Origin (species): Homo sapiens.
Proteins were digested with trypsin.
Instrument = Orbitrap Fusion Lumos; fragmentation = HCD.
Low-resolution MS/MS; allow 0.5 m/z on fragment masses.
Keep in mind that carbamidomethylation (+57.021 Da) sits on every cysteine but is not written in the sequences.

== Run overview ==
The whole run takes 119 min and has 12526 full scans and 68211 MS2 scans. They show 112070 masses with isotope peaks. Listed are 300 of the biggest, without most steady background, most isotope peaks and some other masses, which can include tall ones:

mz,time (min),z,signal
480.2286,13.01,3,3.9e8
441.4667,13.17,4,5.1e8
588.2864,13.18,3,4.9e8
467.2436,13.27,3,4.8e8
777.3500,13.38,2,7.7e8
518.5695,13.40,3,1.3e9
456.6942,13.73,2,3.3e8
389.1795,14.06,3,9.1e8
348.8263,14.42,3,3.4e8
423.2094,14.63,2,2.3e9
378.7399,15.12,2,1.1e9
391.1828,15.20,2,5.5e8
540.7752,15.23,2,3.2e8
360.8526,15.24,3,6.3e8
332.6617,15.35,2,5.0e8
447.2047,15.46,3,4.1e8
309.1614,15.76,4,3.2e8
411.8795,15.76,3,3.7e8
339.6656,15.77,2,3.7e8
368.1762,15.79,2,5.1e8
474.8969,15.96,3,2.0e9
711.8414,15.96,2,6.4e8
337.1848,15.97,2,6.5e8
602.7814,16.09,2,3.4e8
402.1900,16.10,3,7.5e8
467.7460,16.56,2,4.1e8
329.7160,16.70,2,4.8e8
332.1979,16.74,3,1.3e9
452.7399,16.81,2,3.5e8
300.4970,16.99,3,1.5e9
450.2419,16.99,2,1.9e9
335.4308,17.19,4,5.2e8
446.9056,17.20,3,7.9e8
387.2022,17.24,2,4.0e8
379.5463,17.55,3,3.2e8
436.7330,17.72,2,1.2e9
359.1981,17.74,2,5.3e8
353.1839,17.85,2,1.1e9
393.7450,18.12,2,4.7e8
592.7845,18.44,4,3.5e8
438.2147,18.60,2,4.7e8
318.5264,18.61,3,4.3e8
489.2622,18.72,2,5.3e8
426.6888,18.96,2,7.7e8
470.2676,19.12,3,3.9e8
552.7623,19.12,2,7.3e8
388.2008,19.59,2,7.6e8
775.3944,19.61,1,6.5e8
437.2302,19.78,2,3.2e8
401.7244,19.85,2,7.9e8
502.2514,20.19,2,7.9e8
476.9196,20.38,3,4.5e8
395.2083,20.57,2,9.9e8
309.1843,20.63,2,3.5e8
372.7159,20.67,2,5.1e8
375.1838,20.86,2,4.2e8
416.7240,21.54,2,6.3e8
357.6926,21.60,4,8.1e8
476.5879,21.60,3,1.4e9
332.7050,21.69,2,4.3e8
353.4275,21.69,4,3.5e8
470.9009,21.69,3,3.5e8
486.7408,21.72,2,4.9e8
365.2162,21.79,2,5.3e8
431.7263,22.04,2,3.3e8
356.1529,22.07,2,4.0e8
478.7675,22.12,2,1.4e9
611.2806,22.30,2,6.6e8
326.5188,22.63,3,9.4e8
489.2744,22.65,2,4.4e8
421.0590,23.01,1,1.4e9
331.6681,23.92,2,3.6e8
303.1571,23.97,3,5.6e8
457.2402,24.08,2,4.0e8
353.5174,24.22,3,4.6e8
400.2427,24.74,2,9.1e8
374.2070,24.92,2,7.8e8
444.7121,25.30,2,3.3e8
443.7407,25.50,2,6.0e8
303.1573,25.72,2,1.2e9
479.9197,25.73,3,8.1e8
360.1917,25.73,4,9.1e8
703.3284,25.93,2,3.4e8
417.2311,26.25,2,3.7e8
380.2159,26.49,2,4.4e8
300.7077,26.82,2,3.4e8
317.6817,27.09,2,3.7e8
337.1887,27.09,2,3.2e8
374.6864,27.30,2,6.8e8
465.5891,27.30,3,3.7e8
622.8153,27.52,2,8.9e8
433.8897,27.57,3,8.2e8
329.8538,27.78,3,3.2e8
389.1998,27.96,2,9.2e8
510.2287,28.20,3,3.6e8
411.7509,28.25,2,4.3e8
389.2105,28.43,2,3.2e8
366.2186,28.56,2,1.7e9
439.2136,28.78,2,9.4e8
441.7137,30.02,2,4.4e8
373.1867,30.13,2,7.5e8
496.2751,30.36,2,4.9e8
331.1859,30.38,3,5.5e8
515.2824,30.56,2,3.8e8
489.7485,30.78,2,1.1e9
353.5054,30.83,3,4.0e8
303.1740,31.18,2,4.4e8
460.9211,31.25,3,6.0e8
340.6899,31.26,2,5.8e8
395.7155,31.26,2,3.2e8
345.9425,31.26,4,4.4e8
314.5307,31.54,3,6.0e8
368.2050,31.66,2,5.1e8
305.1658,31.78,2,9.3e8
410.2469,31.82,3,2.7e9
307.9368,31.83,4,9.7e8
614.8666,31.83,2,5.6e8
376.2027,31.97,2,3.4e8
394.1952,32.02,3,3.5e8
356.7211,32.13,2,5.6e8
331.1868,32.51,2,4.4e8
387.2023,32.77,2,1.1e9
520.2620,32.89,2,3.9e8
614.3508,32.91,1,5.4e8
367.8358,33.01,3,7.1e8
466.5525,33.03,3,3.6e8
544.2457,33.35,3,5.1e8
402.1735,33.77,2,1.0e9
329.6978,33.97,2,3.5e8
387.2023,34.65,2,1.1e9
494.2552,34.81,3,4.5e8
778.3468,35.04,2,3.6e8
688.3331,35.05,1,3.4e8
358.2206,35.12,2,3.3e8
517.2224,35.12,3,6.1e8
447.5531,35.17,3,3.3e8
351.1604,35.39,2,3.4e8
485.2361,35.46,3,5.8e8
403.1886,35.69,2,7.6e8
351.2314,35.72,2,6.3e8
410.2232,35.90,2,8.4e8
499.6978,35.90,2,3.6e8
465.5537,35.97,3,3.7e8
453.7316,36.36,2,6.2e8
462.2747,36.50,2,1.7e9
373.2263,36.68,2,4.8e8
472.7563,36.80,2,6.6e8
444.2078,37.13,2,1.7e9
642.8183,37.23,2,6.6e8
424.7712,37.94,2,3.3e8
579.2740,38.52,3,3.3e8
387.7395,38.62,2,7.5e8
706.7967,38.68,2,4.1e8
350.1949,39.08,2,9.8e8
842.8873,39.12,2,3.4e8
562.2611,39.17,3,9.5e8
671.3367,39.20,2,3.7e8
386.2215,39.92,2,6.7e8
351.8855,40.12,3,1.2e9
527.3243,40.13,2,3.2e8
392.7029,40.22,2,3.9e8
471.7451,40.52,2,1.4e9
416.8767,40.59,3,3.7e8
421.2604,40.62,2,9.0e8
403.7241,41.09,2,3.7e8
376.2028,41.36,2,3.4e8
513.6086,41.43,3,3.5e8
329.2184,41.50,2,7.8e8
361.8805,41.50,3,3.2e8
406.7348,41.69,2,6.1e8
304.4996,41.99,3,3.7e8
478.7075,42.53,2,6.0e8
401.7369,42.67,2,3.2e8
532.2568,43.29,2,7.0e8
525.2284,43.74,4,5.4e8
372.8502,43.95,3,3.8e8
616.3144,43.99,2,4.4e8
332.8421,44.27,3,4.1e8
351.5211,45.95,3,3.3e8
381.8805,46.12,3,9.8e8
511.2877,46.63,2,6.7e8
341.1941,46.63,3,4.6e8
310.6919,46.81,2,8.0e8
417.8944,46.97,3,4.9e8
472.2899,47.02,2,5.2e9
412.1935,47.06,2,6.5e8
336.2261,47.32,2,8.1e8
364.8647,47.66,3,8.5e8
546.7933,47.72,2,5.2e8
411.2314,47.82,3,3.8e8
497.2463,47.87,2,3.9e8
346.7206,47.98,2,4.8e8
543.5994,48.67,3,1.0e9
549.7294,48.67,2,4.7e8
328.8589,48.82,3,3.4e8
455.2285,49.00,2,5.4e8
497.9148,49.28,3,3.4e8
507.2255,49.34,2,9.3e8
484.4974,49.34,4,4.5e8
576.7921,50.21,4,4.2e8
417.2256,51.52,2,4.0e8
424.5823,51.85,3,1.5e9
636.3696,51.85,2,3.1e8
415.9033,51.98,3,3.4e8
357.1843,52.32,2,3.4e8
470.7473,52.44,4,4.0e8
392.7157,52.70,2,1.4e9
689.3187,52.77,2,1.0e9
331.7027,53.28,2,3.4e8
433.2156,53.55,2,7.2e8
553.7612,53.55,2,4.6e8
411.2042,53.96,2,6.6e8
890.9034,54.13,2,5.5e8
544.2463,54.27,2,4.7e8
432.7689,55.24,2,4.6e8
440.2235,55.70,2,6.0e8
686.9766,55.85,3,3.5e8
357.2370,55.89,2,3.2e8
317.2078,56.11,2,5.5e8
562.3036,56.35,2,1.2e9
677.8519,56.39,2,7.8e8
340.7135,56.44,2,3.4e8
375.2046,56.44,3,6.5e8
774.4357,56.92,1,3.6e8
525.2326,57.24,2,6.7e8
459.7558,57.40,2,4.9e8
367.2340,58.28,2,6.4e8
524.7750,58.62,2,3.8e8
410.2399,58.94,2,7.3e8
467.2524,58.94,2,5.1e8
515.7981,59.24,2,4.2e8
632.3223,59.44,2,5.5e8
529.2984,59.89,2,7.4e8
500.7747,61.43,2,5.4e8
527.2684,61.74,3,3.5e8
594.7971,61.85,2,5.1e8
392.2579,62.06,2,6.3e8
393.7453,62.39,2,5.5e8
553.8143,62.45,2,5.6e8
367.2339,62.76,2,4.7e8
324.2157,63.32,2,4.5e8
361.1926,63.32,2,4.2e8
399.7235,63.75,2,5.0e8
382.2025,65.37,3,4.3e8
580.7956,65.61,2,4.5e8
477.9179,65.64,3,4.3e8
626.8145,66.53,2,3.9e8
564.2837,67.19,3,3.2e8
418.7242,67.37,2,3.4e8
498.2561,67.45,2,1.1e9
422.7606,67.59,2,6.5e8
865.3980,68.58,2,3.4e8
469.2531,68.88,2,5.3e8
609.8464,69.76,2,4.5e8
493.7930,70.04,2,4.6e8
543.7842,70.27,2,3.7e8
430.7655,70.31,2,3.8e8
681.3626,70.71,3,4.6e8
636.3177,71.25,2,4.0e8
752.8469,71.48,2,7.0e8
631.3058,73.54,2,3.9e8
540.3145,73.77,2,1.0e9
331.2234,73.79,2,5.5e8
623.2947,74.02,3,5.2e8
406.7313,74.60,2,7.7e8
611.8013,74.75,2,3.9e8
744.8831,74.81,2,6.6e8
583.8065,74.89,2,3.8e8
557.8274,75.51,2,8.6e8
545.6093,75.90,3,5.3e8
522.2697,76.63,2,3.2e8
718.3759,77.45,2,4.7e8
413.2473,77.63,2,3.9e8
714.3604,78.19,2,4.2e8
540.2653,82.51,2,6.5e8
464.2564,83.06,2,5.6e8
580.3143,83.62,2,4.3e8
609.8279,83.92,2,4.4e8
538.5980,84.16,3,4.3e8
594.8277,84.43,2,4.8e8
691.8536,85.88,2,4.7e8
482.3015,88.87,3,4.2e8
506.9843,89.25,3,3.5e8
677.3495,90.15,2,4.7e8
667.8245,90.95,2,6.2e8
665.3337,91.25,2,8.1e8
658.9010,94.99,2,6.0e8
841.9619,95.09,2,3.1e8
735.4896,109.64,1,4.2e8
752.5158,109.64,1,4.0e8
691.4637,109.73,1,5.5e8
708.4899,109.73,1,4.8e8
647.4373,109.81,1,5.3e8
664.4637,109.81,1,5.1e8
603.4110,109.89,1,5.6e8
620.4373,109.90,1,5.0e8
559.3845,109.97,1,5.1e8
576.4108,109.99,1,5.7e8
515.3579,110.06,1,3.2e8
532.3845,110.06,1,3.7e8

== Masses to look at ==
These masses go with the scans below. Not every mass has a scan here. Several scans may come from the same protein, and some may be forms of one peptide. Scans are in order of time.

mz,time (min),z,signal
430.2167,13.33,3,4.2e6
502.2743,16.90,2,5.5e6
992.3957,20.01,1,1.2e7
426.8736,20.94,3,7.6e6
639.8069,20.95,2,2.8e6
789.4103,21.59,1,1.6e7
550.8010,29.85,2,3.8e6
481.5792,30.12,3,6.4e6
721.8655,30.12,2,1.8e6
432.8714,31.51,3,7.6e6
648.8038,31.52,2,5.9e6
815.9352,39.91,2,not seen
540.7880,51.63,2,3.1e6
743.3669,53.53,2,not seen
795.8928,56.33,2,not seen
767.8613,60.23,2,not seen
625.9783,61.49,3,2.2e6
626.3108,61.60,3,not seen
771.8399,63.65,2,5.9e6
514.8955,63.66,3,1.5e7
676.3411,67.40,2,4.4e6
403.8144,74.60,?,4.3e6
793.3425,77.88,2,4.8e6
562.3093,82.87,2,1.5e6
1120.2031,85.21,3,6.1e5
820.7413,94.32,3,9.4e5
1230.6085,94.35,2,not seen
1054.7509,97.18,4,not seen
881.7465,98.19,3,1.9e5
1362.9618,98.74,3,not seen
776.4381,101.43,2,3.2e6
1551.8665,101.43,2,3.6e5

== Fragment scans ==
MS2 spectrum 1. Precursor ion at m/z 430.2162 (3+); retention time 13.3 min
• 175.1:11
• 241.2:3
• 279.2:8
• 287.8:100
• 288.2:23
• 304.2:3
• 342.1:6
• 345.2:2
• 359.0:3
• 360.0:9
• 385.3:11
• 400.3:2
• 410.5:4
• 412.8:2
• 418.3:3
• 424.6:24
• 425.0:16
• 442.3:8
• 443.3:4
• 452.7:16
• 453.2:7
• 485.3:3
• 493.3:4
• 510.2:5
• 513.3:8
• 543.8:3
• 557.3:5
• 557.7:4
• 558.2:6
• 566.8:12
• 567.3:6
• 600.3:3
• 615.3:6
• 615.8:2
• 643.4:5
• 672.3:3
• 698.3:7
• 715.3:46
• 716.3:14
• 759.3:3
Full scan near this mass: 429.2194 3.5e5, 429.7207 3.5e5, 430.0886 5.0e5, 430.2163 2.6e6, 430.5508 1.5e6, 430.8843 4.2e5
Putative peptide: RLDGASDNRER
Confidence: 99%
From: Msx2-interacting protein (SPEN, Q96T58)
Peak assignments:
175.1  y1
304.2  y2
287.8  y4(2+)
345.2  y5(2+)
452.7  y8(2+)
510.2  y9(2+)
566.8  y10(2+)
385.3  b3
442.3  b4
513.3  b5
600.3  b6
715.3  b7
493.3  b9(2+)
557.3  y4-17
672.3  y5-17
759.3  y6-17
698.3  b7-17
716.3  b7 13C

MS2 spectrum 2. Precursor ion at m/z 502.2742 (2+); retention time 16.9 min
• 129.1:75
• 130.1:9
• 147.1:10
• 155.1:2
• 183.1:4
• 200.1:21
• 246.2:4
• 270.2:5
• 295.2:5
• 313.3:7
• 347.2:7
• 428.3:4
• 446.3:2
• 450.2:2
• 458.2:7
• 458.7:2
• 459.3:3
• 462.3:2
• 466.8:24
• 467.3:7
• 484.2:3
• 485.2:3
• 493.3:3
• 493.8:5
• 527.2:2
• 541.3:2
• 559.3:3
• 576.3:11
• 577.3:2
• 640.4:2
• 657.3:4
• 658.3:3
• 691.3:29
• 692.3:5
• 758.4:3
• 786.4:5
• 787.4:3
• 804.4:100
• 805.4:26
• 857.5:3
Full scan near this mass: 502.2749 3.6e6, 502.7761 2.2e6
Putative peptide: AKLDNDTVK
Confidence: 99%
From: Msx2-interacting protein (SPEN, Q96T58)
Peak assignments:
147.1  y1
246.2  y2
347.2  y3
462.3  y4
576.3  y5
691.3  y6
804.4  y7
466.8  y8(2+)
200.1  b2
313.3  b3
428.3  b4
657.3  b6
758.4  b7
857.5  b8
129.1  y1-18
559.3  y5-17
786.4  y7-18
183.1  b2-17
295.2  b3-18
640.4  b6-17
493.3  precursor-18(2+)
577.3  y5 13C
692.3  y6 13C
805.4  y7 13C

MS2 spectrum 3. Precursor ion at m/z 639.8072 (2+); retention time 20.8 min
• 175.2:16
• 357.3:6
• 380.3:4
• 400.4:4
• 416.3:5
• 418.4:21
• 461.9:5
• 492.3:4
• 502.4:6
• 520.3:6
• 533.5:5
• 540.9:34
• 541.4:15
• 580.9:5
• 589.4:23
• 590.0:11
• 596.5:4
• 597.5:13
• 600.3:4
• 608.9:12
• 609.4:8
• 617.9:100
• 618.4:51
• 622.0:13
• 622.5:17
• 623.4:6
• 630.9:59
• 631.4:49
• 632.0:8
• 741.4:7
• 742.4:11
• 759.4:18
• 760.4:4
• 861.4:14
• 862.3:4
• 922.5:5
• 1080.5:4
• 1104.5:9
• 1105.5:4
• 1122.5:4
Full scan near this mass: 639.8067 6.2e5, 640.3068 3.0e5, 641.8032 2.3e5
Putative peptide: TPGTYPEDSRR
Confidence: 99%
From: Msx2-interacting protein (SPEN, Q96T58)
Peak assignments:
175.2  y1
418.4  y3
533.5  y4
759.4  y6
380.3  y6(2+)
922.5  y7
461.9  y7(2+)
1080.5  y9
540.9  y9(2+)
357.3  b4
520.3  b5
861.4  b8
1104.5  b10
400.4  y3-18
741.4  y6-18
742.4  y6-17
600.3  b6-17
492.3  a5
589.4  y10(2+) or a6
630.9  precursor-18(2+)
760.4  y6 13C
862.3  b8 13C
1105.5  b10 13C

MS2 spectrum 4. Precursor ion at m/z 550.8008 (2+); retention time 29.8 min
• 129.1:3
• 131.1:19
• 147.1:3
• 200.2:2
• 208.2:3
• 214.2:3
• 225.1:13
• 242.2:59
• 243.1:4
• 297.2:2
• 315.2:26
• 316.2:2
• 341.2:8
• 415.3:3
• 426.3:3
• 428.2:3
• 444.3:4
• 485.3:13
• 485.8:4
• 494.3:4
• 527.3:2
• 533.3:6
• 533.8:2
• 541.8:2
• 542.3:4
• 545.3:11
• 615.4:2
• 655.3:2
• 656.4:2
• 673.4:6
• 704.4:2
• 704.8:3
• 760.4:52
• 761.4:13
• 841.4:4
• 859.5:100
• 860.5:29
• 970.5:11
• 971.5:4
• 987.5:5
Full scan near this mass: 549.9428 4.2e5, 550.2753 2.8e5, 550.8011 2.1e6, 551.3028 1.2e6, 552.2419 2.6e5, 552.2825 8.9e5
Putative peptide: LQVSQTEPAK
Confidence: 99%
From: Msx2-interacting protein (SPEN, Q96T58)
Peak assignments:
147.1  y1
315.2  y3
444.3  y4
545.3  y5
673.4  y6
760.4  y7
859.5  y8
987.5  y9
494.3  y9(2+)
242.2  b2
341.2  b3
428.2  b4
129.1  y1-18
200.2  y2-18
297.2  y3-18
426.3  y4-18
527.3  y5-18
655.3  y6-18
656.4  y6-17
841.4  y8-18
970.5  y9-17
485.3  y9-18(2+)
225.1  b2-17
214.2  a2
541.8  precursor-18(2+)
761.4  y7 13C
860.5  y8 13C
971.5  y9-17 13C

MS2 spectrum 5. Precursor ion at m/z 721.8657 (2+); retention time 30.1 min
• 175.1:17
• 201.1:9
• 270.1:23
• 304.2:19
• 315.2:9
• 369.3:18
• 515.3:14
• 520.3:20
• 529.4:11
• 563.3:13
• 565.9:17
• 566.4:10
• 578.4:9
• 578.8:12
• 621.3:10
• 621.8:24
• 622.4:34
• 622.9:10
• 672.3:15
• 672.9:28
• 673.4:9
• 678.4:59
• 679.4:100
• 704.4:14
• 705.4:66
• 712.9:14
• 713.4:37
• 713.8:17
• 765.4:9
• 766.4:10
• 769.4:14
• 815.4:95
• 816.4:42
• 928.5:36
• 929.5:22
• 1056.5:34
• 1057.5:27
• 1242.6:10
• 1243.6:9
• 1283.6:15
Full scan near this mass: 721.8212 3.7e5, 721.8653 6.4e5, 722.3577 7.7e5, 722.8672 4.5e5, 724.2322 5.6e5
Putative peptide: VTSVQIHGTSEER
Confidence: 99%
From: Msx2-interacting protein (SPEN, Q96T58)
Peak assignments:
175.1  y1
304.2  y2
520.3  y4
621.3  y5
678.4  y6
815.4  y7
928.5  y8
1056.5  y9
578.4  y10(2+)
1242.6  y11
621.8  y11(2+)
672.3  y12(2+)
201.1  b2
515.3  b5
765.4  b7
270.1  b3-18
369.3  b4-18
712.9  precursor-18(2+)
713.8  precursor-17(2+)
816.4  y7 13C
929.5  y8 13C
1057.5  y9 13C
1243.6  y11 13C

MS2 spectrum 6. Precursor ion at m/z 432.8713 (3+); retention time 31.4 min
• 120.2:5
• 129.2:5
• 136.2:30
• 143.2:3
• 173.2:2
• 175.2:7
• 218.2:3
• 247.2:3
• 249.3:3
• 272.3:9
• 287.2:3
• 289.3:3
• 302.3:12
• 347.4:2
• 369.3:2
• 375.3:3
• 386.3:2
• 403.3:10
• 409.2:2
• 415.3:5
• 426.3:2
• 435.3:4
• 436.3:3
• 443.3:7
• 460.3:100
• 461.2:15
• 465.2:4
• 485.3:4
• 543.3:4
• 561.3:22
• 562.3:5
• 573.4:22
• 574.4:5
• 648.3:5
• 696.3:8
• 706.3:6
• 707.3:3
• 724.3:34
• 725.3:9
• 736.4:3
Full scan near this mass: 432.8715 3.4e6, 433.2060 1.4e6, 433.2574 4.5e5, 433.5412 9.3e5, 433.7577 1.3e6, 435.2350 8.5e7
Putative peptide: KMDGEYLGNNR
Confidence: 99%
From: Msx2-interacting protein (SPEN, Q96T58)
Peak assignments:
175.2  y1
289.3  y2
403.3  y3
460.3  y4
573.4  y5
287.2  y5(2+)
736.4  y6
375.3  b3
561.3  b5
724.3  b6
443.3  y4-17
415.3  b4-17
543.3  b5-18
272.3  b5-18(2+) or y2-17
136.2  imm. Y
461.2  y4 13C
562.3  b5 13C
574.4  y5 13C
725.3  b6 13C

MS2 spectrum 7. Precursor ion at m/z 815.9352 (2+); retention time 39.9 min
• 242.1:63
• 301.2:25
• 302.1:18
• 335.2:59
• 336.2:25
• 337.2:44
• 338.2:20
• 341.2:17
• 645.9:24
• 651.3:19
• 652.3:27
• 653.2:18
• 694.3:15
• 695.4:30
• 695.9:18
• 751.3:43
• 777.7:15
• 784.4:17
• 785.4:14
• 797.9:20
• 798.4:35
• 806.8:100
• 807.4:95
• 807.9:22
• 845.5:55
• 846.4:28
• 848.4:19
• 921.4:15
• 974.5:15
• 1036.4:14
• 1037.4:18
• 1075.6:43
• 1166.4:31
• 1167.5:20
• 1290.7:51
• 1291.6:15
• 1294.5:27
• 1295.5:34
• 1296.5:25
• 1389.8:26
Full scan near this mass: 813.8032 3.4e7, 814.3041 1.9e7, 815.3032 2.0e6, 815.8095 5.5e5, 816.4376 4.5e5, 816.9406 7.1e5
Relative to scan 4, this peptide measures about 530.27 Da heavier. The peaks in common include that scan's b2 and b3. Moved by the same mass: scan 4's y3 to 845.5 (y8 here), y4 to 974.5 (y9 here), y5 to 1075.6 (y10 here), y7 to 1290.7 (y12 here), y8 to 1389.8 (y13 here).
Putative peptide: LQVSQTEPAKSDLSK
Confidence: 90%
From: Msx2-interacting protein (SPEN, Q96T58)
Peak assignments:
845.5  y8
974.5  y9
1075.6  y10
1290.7  y12
645.9  y12(2+)
1389.8  y13
695.4  y13(2+)
242.1  b2
341.2  b3
806.8  precursor-18(2+)
846.4  y8 13C
1291.6  y12 13C

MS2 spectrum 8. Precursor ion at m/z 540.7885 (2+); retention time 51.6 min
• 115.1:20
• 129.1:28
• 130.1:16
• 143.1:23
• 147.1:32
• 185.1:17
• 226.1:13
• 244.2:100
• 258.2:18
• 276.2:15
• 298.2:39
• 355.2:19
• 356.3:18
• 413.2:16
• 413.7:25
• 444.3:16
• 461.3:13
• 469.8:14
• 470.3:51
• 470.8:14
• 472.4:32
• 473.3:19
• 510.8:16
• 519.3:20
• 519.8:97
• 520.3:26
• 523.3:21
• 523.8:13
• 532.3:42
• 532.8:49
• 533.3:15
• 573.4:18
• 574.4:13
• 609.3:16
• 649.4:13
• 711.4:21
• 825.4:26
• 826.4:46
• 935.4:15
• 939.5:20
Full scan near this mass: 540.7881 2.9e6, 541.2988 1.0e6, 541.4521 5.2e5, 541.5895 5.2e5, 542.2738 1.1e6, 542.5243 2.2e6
Putative peptide: (carb)-VIDHTPVEK
Confidence: 90%
From: Msx2-interacting protein (SPEN, Q96T58)
Peak assignments:
147.1  y1
276.2  y2
472.4  y4
573.4  y5
825.4  y7
413.2  y7(2+)
469.8  y8(2+)
143.1  b1
609.3  b5
129.1  y1-18
258.2  y2-18
115.1  a1

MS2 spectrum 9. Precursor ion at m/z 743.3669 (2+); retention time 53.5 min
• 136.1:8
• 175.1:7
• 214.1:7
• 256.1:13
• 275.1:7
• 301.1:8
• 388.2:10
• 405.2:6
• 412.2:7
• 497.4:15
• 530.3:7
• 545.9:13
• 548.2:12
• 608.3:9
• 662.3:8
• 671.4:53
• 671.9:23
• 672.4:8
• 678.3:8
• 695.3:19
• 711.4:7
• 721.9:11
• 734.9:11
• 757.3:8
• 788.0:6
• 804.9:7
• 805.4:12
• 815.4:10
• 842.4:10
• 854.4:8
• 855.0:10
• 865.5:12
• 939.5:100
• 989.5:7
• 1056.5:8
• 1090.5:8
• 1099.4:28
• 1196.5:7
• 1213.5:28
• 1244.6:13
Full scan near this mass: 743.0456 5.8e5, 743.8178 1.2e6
Compared with scan 5, this peptide measures about 43.00 Da heavier. Shared peaks include scan 5's y1, y6, y7 and y9.
Putative peptide: (carb)-VTSVQIHGTSEER
Confidence: 85%
From: Msx2-interacting protein (SPEN, Q96T58)
Peak assignments:
175.1  y1
678.3  y6
815.4  y7
1056.5  y9
671.4  b6
865.5  b8
412.2  b4-18
530.3  a5

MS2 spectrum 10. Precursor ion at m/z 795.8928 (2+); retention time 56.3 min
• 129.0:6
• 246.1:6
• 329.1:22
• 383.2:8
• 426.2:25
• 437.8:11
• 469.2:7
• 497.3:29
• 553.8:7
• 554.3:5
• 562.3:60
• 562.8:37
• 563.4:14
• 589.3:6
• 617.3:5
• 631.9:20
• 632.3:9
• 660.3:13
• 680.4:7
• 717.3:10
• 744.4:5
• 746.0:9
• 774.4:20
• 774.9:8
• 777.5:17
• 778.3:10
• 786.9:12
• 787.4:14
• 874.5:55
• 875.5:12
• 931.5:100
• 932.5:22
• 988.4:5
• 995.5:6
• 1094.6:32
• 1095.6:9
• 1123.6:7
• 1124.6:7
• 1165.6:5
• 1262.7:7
Putative peptide: (carb)-GGGGGPAYGPPPSLHAR
Confidence: 85%
From: Msx2-interacting protein (SPEN, Q96T58)
Peak assignments:
246.1  y2
383.2  y3
680.4  y6
777.5  y7
874.5  y8
437.8  y8(2+)
931.5  y9
1094.6  y10
1165.6  y11
1262.7  y12
631.9  y12(2+)
746.0  y16(2+)
329.1  b5
426.2  b6
497.3  b7
660.3  b8
717.3  b9
469.2  a7
786.9  precursor-18(2+)
778.3  y7 13C
875.5  y8 13C
932.5  y9 13C

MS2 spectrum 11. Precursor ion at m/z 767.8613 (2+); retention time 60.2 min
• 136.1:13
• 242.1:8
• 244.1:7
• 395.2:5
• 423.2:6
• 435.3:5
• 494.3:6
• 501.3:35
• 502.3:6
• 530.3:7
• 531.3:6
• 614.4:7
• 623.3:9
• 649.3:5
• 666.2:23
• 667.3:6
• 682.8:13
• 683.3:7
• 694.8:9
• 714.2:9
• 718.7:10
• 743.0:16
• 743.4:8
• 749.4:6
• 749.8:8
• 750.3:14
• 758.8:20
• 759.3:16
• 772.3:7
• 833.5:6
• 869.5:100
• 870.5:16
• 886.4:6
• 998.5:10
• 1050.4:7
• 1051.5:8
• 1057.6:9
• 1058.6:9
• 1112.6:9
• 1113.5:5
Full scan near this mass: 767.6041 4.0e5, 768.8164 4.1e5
Putative peptide: (carb)-TDYNEPGTIPSAAR
Confidence: 35%
From: Msx2-interacting protein (SPEN, Q96T58), if the peptide is right
Peak assignments:
501.3  y5
614.4  y6
772.3  y8
869.5  y9
435.3  y9(2+)
998.5  y10
1112.6  y11
423.2  b3
666.2  b5
242.1  b2-18
649.3  b5-17
395.2  a3
758.8  precursor-18(2+)
136.1  imm. Y
502.3  y5 13C
667.3  b5 13C
870.5  y9 13C

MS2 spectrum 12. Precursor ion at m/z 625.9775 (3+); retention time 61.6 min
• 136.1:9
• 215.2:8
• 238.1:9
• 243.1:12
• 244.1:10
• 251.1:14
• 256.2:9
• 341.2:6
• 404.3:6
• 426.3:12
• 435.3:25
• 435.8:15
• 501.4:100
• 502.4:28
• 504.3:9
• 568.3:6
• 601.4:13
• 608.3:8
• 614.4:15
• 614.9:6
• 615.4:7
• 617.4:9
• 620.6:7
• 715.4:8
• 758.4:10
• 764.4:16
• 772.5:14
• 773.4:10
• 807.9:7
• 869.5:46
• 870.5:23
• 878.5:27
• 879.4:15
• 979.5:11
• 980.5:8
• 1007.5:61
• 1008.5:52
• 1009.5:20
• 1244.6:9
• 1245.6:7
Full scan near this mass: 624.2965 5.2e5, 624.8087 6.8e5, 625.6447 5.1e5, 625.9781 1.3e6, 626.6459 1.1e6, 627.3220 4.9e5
Putative peptide: DLRTDYNEPGTIPSAAR
Confidence: 99%
From: Msx2-interacting protein (SPEN, Q96T58)
Peak assignments:
404.3  y4
501.4  y5
251.1  y5(2+)
614.4  y6
715.4  y7
772.5  y8
869.5  y9
435.3  y9(2+)
601.4  b5
764.4  b6
878.5  b7
1007.5  b8
504.3  b8(2+)
426.3  y9-18(2+)
1244.6  b11-18
136.1  imm. Y
502.4  y5 13C
870.5  y9 13C
879.4  b7 13C

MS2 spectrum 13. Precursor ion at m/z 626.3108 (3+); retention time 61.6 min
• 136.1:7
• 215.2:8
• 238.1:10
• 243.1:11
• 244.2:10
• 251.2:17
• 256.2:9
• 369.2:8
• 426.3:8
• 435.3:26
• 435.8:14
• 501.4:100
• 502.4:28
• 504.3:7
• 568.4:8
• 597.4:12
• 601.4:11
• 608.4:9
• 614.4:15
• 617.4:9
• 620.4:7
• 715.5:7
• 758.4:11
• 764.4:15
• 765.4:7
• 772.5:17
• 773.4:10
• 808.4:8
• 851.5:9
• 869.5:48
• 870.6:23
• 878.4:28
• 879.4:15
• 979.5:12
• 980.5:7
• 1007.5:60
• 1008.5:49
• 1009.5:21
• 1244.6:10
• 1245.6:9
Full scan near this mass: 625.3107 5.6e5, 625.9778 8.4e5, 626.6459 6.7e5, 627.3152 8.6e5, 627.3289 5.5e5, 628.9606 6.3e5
Putative peptide: DLRTDYNEPGTIPSAAR selected as M+1
Confidence: 98%
From: Msx2-interacting protein (SPEN, Q96T58)
Peak assignments:
501.4  y5
251.2  y5(2+)
614.4  y6
715.5  y7
772.5  y8
869.5  y9
435.3  y9(2+)
601.4  b5
764.4  b6
878.4  b7
1007.5  b8
504.3  b8(2+)
597.4  y6-17
426.3  y9-18(2+)
1244.6  b11-18
851.5  b16(2+) or y9-18
136.1  imm. Y
502.4  y5 13C
765.4  b6 13C
773.4  y8 13C
870.6  y9 13C
879.4  b7 13C
1008.5  b8 13C
1245.6  b11-18 13C

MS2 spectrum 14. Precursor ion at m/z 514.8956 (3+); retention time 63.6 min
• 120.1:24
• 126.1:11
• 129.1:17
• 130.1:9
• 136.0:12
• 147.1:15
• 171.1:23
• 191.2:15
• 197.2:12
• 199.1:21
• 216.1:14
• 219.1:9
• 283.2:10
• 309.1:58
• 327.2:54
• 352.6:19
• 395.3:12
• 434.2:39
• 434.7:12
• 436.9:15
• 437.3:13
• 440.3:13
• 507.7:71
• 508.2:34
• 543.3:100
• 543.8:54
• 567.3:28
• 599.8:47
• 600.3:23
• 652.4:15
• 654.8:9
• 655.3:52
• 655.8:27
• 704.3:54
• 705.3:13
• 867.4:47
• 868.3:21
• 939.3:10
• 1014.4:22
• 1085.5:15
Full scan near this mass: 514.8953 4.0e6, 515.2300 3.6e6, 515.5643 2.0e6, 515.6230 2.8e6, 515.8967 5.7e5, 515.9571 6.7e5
Putative peptide: ESQLAFYHCMEK
Confidence: 99%
From: Msx2-interacting protein (SPEN, Q96T58)
Peak assignments:
147.1  y1
567.3  y4
704.3  y5
352.6  y5(2+)
867.4  y6
434.2  y6(2+)
1014.4  y7
507.7  y7(2+)
1085.5  y8
543.3  y8(2+)
599.8  y9(2+)
129.1  y1-18
654.8  y10-18(2+)
199.1  b2-18
327.2  b3-18
440.3  b4-18
120.1  imm. F
136.0  imm. Y
705.3  y5 13C
868.3  y6 13C

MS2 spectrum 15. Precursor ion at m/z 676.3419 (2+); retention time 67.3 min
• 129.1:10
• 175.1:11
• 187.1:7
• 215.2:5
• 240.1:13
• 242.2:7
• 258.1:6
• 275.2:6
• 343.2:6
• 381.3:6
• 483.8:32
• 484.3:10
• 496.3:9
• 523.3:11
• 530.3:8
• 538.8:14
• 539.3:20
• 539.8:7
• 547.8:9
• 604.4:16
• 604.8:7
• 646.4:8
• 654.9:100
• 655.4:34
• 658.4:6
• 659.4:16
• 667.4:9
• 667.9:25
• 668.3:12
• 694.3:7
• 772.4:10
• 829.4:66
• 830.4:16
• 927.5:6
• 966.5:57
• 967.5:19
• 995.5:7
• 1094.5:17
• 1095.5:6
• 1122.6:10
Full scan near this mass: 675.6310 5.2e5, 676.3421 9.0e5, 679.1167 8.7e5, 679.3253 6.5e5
Putative peptide: (carb)-TLQHGLYYASR
Confidence: 80%
From: Msx2-interacting protein (SPEN, Q96T58), if the peptide is right
Peak assignments:
175.1  y1
496.3  y4
659.4  y5
772.4  y6
829.4  y7
966.5  y8
483.8  y8(2+)
1094.5  y9
547.8  y9(2+)
604.4  y10(2+)
258.1  b2
523.3  b4
538.8  y9-18(2+)
240.1  b2-18
667.4  precursor-18(2+)
830.4  y7 13C
967.5  y8 13C
1095.5  y9 13C

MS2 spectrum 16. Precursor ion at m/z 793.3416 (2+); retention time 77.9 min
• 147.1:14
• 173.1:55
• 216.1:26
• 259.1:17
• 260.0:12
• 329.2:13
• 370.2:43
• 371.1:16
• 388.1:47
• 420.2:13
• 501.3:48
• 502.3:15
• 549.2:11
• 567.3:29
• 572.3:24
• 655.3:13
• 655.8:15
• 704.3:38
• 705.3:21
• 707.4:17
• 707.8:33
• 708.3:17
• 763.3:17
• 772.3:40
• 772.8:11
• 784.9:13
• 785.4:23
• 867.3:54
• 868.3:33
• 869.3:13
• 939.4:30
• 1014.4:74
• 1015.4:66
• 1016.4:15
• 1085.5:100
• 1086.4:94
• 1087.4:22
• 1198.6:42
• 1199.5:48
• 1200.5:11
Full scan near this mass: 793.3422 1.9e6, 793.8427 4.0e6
Relative to scan 14, this peptide measures about 43.00 Da heavier. The peaks in common include that scan's y1, y4, y5, y6, y7 and y8.
Putative peptide: (carb)-ESQLAFYHCMEK
Confidence: 90%
From: Msx2-interacting protein (SPEN, Q96T58)
Peak assignments:
147.1  y1
567.3  y4
704.3  y5
867.3  y6
1014.4  y7
1085.5  y8
1198.6  y9
707.4  y11(2+)
173.1  b1
388.1  b3
501.3  b4
572.3  b5
655.8  b10(2+)
259.1  y2-17
549.2  y4-18
370.2  b3-18
502.3  b4 13C
705.3  y5 13C
868.3  y6 13C

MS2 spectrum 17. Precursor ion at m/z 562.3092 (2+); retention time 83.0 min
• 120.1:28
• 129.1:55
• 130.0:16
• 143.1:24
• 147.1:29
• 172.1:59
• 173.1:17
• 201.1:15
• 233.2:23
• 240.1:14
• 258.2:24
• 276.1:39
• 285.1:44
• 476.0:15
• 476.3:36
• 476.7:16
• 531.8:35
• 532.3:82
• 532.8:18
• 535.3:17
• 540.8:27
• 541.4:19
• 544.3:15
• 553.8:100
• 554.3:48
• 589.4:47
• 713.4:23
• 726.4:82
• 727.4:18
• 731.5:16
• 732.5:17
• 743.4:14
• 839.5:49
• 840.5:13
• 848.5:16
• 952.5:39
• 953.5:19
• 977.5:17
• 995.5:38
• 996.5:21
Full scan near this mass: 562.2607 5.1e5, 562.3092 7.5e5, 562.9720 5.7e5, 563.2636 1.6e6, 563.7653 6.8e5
Putative peptide: (carb)-QLLHLAEEK
Confidence: 90%
From: Vigilin (HDLBP, Q00341)
Peak assignments:
147.1  y1
276.1  y2
476.3  y4
589.4  y5
726.4  y6
839.5  y7
952.5  y8
476.7  y8(2+)
172.1  b1
285.1  b2
535.3  b4
848.5  b7
977.5  b8
129.1  y1-18
258.2  y2-18
727.4  y6 13C
840.5  y7 13C
953.5  y8 13C

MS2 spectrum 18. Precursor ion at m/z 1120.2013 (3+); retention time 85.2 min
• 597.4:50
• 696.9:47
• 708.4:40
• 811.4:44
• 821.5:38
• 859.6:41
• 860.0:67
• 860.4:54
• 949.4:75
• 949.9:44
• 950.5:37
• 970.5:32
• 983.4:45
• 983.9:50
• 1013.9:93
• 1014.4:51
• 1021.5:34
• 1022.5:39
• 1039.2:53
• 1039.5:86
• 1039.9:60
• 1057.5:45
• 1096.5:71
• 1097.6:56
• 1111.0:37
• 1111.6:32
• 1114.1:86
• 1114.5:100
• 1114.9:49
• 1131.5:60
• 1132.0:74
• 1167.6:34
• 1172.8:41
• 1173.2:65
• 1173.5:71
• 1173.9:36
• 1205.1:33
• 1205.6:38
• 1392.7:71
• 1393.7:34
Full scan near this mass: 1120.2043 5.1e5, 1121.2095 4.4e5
Putative peptide: LEHDVNIQFPDKDDGNQPQDQITITGYEK selected as M+1
Confidence: 85%
From: Vigilin (HDLBP, Q00341)
Peak assignments:
811.4  y7
1167.6  y10
1392.7  y12
1132.0  y20(2+)
1205.1  y21(2+)
708.4  b6
821.5  b7
949.4  b8
1096.5  b9
983.9  b17(2+)
597.4  y5 or b10(2+)
1114.1  precursor-18(3+)
1097.6  b9 13C
1393.7  y12 13C

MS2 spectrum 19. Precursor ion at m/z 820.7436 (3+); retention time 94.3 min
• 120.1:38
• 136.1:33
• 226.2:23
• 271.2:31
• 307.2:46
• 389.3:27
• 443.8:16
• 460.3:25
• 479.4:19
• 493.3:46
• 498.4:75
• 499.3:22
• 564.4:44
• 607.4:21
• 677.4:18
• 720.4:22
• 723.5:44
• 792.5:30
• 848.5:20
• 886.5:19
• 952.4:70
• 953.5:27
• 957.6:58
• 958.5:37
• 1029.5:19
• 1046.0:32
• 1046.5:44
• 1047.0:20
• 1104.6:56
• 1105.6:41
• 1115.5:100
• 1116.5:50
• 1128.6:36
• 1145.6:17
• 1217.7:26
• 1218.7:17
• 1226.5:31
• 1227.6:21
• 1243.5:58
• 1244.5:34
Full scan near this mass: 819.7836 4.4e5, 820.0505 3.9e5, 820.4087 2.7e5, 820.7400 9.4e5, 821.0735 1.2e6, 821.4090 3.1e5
Putative peptide: KVNGVPQYAFLQYCDIASVCK
Confidence: 99%
From: Msx2-interacting protein (SPEN, Q96T58)
Peak assignments:
307.2  y2
493.3  y4
564.4  y5
677.4  y6
792.5  y7
952.4  y8
1115.5  y9
1243.5  y10
498.4  b5
723.5  b7
886.5  b8
443.8  b8(2+)
957.6  b9
479.4  b9(2+)
1104.6  b10
1217.7  b11
389.3  y3-17
120.1  imm. F
136.1  imm. Y
499.3  b5 13C
953.5  y8 13C
958.5  b9 13C
1105.6  b10 13C
1116.5  y9 13C
1218.7  b11 13C
1244.5  y10 13C

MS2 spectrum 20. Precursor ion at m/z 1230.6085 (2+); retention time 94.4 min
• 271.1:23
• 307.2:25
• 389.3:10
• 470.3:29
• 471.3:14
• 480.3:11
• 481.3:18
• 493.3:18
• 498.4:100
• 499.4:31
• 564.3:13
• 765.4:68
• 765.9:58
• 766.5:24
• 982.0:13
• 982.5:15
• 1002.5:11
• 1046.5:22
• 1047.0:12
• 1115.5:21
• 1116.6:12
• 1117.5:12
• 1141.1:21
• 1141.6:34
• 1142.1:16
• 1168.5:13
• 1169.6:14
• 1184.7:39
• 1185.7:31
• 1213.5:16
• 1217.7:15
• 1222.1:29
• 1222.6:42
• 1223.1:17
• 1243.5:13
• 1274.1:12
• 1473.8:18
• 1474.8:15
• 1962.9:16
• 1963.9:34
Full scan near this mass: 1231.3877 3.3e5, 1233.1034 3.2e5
The same neutral mass as scan 19, at another charge and at about the same time. The peaks in common include that scan's b5, b11, y2, y4, y5, y9 and y10.
Putative peptide: KVNGVPQYAFLQYCDIASVCK
Confidence: 90%
From: Msx2-interacting protein (SPEN, Q96T58)
Peak assignments:
307.2  y2
493.3  y4
564.3  y5
1115.5  y9
1243.5  y10
1962.9  y16
982.0  y16(2+)
498.4  b5
1217.7  b11
389.3  y3-17
480.3  b5-18
481.3  b5-17
470.3  a5
1222.6  precursor-17(2+)
499.4  b5 13C
1116.6  y9 13C

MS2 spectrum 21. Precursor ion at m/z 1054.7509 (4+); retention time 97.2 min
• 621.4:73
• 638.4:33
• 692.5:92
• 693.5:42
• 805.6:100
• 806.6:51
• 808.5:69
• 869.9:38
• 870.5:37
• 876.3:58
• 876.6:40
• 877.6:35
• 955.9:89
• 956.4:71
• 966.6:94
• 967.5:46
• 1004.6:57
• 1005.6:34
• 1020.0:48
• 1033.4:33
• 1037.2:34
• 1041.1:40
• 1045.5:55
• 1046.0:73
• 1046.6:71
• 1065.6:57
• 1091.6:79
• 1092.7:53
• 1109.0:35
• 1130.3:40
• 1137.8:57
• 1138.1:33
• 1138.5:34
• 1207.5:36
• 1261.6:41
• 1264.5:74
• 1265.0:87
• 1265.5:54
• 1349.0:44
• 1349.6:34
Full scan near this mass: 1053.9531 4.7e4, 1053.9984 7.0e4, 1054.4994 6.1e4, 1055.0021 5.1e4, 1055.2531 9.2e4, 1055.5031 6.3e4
Putative peptide: KKAPEPEEEIEEVEESEDEGEDPALDSLSQAIAFQQAK selected as M+1
Confidence: 60%
From: Zinc finger CCHC-type and RNA-binding motif-containing protein 1 (ZCRB1, Q8TBF4), if the peptide is right
Peak assignments:
621.4  y5
692.5  y6
805.6  y7
876.6  y8
1004.6  y9
1091.6  y10
1264.5  b22(2+)
693.5  y6 13C
806.6  y7 13C
1005.6  y9 13C
1092.7  y10 13C

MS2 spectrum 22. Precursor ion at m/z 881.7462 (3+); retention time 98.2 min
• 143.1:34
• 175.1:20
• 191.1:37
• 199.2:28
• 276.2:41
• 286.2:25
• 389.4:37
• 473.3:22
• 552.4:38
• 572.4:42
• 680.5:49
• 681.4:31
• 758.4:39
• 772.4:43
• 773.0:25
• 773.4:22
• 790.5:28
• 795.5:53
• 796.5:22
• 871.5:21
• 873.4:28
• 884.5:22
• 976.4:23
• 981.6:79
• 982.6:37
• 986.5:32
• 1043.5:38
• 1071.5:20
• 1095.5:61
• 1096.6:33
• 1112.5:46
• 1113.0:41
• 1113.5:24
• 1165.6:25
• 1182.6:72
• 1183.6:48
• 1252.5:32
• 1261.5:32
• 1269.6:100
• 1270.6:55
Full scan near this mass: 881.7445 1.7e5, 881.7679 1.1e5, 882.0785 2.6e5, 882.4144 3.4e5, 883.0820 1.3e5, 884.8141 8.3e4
Putative peptide: SMPTNCVWLDGLSSNVSDQYLTR
Confidence: 99%
From: Msx2-interacting protein (SPEN, Q96T58)
Peak assignments:
175.1  y1
276.2  y2
389.4  y3
552.4  y4
680.5  y5
795.5  y6
981.6  y8
1095.5  y9
1182.6  y10
1269.6  y11
790.5  b7
976.4  b8
1261.5  b11
1165.6  y10-17
772.4  b7-18
1071.5  b9-18
191.1  a2
796.5  y6 13C
1096.6  y9 13C
1183.6  y10 13C
1270.6  y11 13C

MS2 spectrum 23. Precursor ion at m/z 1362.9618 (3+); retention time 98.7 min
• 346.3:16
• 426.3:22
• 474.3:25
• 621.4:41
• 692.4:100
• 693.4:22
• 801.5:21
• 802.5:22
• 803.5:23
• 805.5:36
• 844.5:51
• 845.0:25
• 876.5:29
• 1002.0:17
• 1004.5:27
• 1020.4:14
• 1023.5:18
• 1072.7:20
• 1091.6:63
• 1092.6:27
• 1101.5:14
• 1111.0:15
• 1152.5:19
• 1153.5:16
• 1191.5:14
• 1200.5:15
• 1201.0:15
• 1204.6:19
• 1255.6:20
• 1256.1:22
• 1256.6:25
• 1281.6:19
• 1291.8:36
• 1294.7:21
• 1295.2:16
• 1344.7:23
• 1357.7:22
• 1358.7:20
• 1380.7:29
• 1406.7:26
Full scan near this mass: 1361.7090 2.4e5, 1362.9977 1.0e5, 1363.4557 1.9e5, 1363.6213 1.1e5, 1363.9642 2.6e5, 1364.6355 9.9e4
Putative peptide: KAPEPEEEIEEVEESEDEGEDPALDSLSQAIAFQQAK
Confidence: 90%
From: Zinc finger CCHC-type and RNA-binding motif-containing protein 1 (ZCRB1, Q8TBF4)
Peak assignments:
346.3  y3
474.3  y4
621.4  y5
692.4  y6
805.5  y7
876.5  y8
1004.5  y9
1091.6  y10
1204.6  y11
1291.8  y12
1406.7  y13
844.5  y16(2+)
426.3  b4
1023.5  b9
1152.5  b10
1281.6  b11
1380.7  b12
1200.5  b21(2+)
1191.5  b21-18(2+)
693.4  y6 13C
1092.6  y10 13C
1153.5  b10 13C

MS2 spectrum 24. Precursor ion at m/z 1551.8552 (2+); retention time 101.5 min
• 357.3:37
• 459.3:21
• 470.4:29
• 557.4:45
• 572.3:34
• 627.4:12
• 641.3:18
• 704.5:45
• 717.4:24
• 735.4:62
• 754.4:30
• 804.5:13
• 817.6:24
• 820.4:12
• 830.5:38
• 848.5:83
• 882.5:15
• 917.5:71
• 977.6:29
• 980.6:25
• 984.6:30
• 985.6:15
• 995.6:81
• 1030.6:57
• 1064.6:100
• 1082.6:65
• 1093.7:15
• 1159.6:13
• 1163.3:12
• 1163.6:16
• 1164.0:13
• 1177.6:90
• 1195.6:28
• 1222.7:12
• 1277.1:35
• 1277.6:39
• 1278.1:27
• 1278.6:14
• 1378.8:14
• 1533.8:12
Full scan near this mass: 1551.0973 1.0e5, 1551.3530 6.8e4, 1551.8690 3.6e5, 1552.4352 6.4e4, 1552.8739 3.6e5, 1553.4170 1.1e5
Putative peptide: SLEEIYLFSLPIKESEIIDFFLGASLK selected as M+1
Confidence: 90%
From: Small ribosomal subunit protein uS5 (RPS2, P15880)
Peak assignments:
882.5  y8
459.3  b4
572.3  b5
848.5  b7
995.6  b8
1082.6  b9
1195.6  b10
1533.8  b13
980.6  y9-17
1093.7  y10-17
717.4  b6-18
830.5  b7-18
977.6  b8-18
1064.6  b9-18
1177.6  b10-18
820.4  a7
735.4  b6 or y7

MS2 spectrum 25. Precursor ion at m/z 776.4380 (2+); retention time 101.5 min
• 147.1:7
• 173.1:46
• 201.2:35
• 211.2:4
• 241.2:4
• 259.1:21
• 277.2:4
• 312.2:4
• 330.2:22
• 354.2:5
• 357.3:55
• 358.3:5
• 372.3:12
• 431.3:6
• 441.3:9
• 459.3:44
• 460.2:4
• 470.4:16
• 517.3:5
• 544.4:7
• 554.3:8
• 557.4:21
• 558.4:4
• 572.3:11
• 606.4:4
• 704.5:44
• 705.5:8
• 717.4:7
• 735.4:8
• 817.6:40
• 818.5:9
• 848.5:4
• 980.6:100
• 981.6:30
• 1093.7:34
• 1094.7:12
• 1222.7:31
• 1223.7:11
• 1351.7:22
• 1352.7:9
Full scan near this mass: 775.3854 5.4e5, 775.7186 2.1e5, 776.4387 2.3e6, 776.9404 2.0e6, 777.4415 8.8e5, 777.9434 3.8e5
Putative peptide: SLEEIYLFSLPIK
Confidence: 99%
From: Small ribosomal subunit protein uS5 (RPS2, P15880)
Peak assignments:
147.1  y1
357.3  y3
470.4  y4
557.4  y5
704.5  y6
817.6  y7
980.6  y8
1093.7  y9
1222.7  y10
1351.7  y11
201.2  b2
330.2  b3
459.3  b4
572.3  b5
735.4  b6
848.5  b7
312.2  b3-18
441.3  b4-18
554.3  b5-18
717.4  b6-18
173.1  a2
431.3  a4
544.4  a5
358.3  y3 13C
460.2  b4 13C
558.4  y5 13C
705.5  y6 13C
818.5  y7 13C
981.6  y8 13C
1094.7  y9 13C
1223.7  y10 13C
1352.7  y11 13C

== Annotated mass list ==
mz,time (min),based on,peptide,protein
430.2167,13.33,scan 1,RLDGASDNRER,SPEN
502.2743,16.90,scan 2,AKLDNDTVK,SPEN
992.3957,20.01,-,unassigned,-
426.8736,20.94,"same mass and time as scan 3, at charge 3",TPGTYPEDSRR,SPEN
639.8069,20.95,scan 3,TPGTYPEDSRR,SPEN
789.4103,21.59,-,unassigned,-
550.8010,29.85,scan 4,LQVSQTEPAK,SPEN
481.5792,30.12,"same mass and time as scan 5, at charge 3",VTSVQIHGTSEER,SPEN
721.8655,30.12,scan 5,VTSVQIHGTSEER,SPEN
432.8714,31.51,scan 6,KMDGEYLGNNR,SPEN
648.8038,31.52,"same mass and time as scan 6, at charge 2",KMDGEYLGNNR,SPEN
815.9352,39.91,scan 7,LQVSQTEPAKSDLSK,SPEN
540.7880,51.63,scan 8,(carb)-VIDHTPVEK,SPEN
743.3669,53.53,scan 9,(carb)-VTSVQIHGTSEER,SPEN
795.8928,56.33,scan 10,(carb)-GGGGGPAYGPPPSLHAR,SPEN
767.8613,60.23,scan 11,(carb)-TDYNEPGTIPSAAR (only a guess),"SPEN, if the peptide is right"
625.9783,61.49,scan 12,DLRTDYNEPGTIPSAAR,SPEN
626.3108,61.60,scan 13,DLRTDYNEPGTIPSAAR selected as M+1,SPEN
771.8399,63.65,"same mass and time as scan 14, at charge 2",ESQLAFYHCMEK,SPEN
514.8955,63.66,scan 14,ESQLAFYHCMEK,SPEN
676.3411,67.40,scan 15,(carb)-TLQHGLYYASR (uncertain),"SPEN, if the peptide is right"
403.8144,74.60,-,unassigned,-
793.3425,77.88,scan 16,(carb)-ESQLAFYHCMEK,SPEN
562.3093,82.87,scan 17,(carb)-QLLHLAEEK,HDLBP
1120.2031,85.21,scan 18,LEHDVNIQFPDKDDGNQPQDQITITGYEK selected as M+1,HDLBP
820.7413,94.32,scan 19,KVNGVPQYAFLQYCDIASVCK,SPEN
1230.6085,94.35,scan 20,KVNGVPQYAFLQYCDIASVCK,SPEN
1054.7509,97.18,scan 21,KKAPEPEEEIEEVEESEDEGEDPALDSLSQAIAFQQAK selected as M+1 (uncertain),"ZCRB1, if the peptide is right"
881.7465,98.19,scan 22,SMPTNCVWLDGLSSNVSDQYLTR,SPEN
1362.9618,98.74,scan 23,KAPEPEEEIEEVEESEDEGEDPALDSLSQAIAFQQAK,ZCRB1
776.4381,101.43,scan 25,SLEEIYLFSLPIK,RPS2
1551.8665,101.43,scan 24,SLEEIYLFSLPIKESEIIDFFLGASLK selected as M+1,RPS2

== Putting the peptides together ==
- Scans 1, 2, 3, 4, 5, 6, 7, 8, 9, 10, 12, 13, 14, 16, 19, 20 and 22: 13 peptides of Msx2-interacting protein (SPEN, Q96T58). These scans cover residues 73-89, 109-125, 132-142, 365-377, 471-491, 495-505, 513-535, 590-601, 638-648, 890-898, 901-909 and 917-931 of its 3664 residues. Scans 11 and 15 may belong here too.
- Scans 17 and 18: 2 peptides of Vigilin (HDLBP, Q00341). These scans cover residues 715-723 and 1080-1108 of its 1268 residues.
- Scans 24 and 25: 2 peptides of Small ribosomal subunit protein uS5 (RPS2, P15880). These scans cover residues 77-103 of its 293 residues.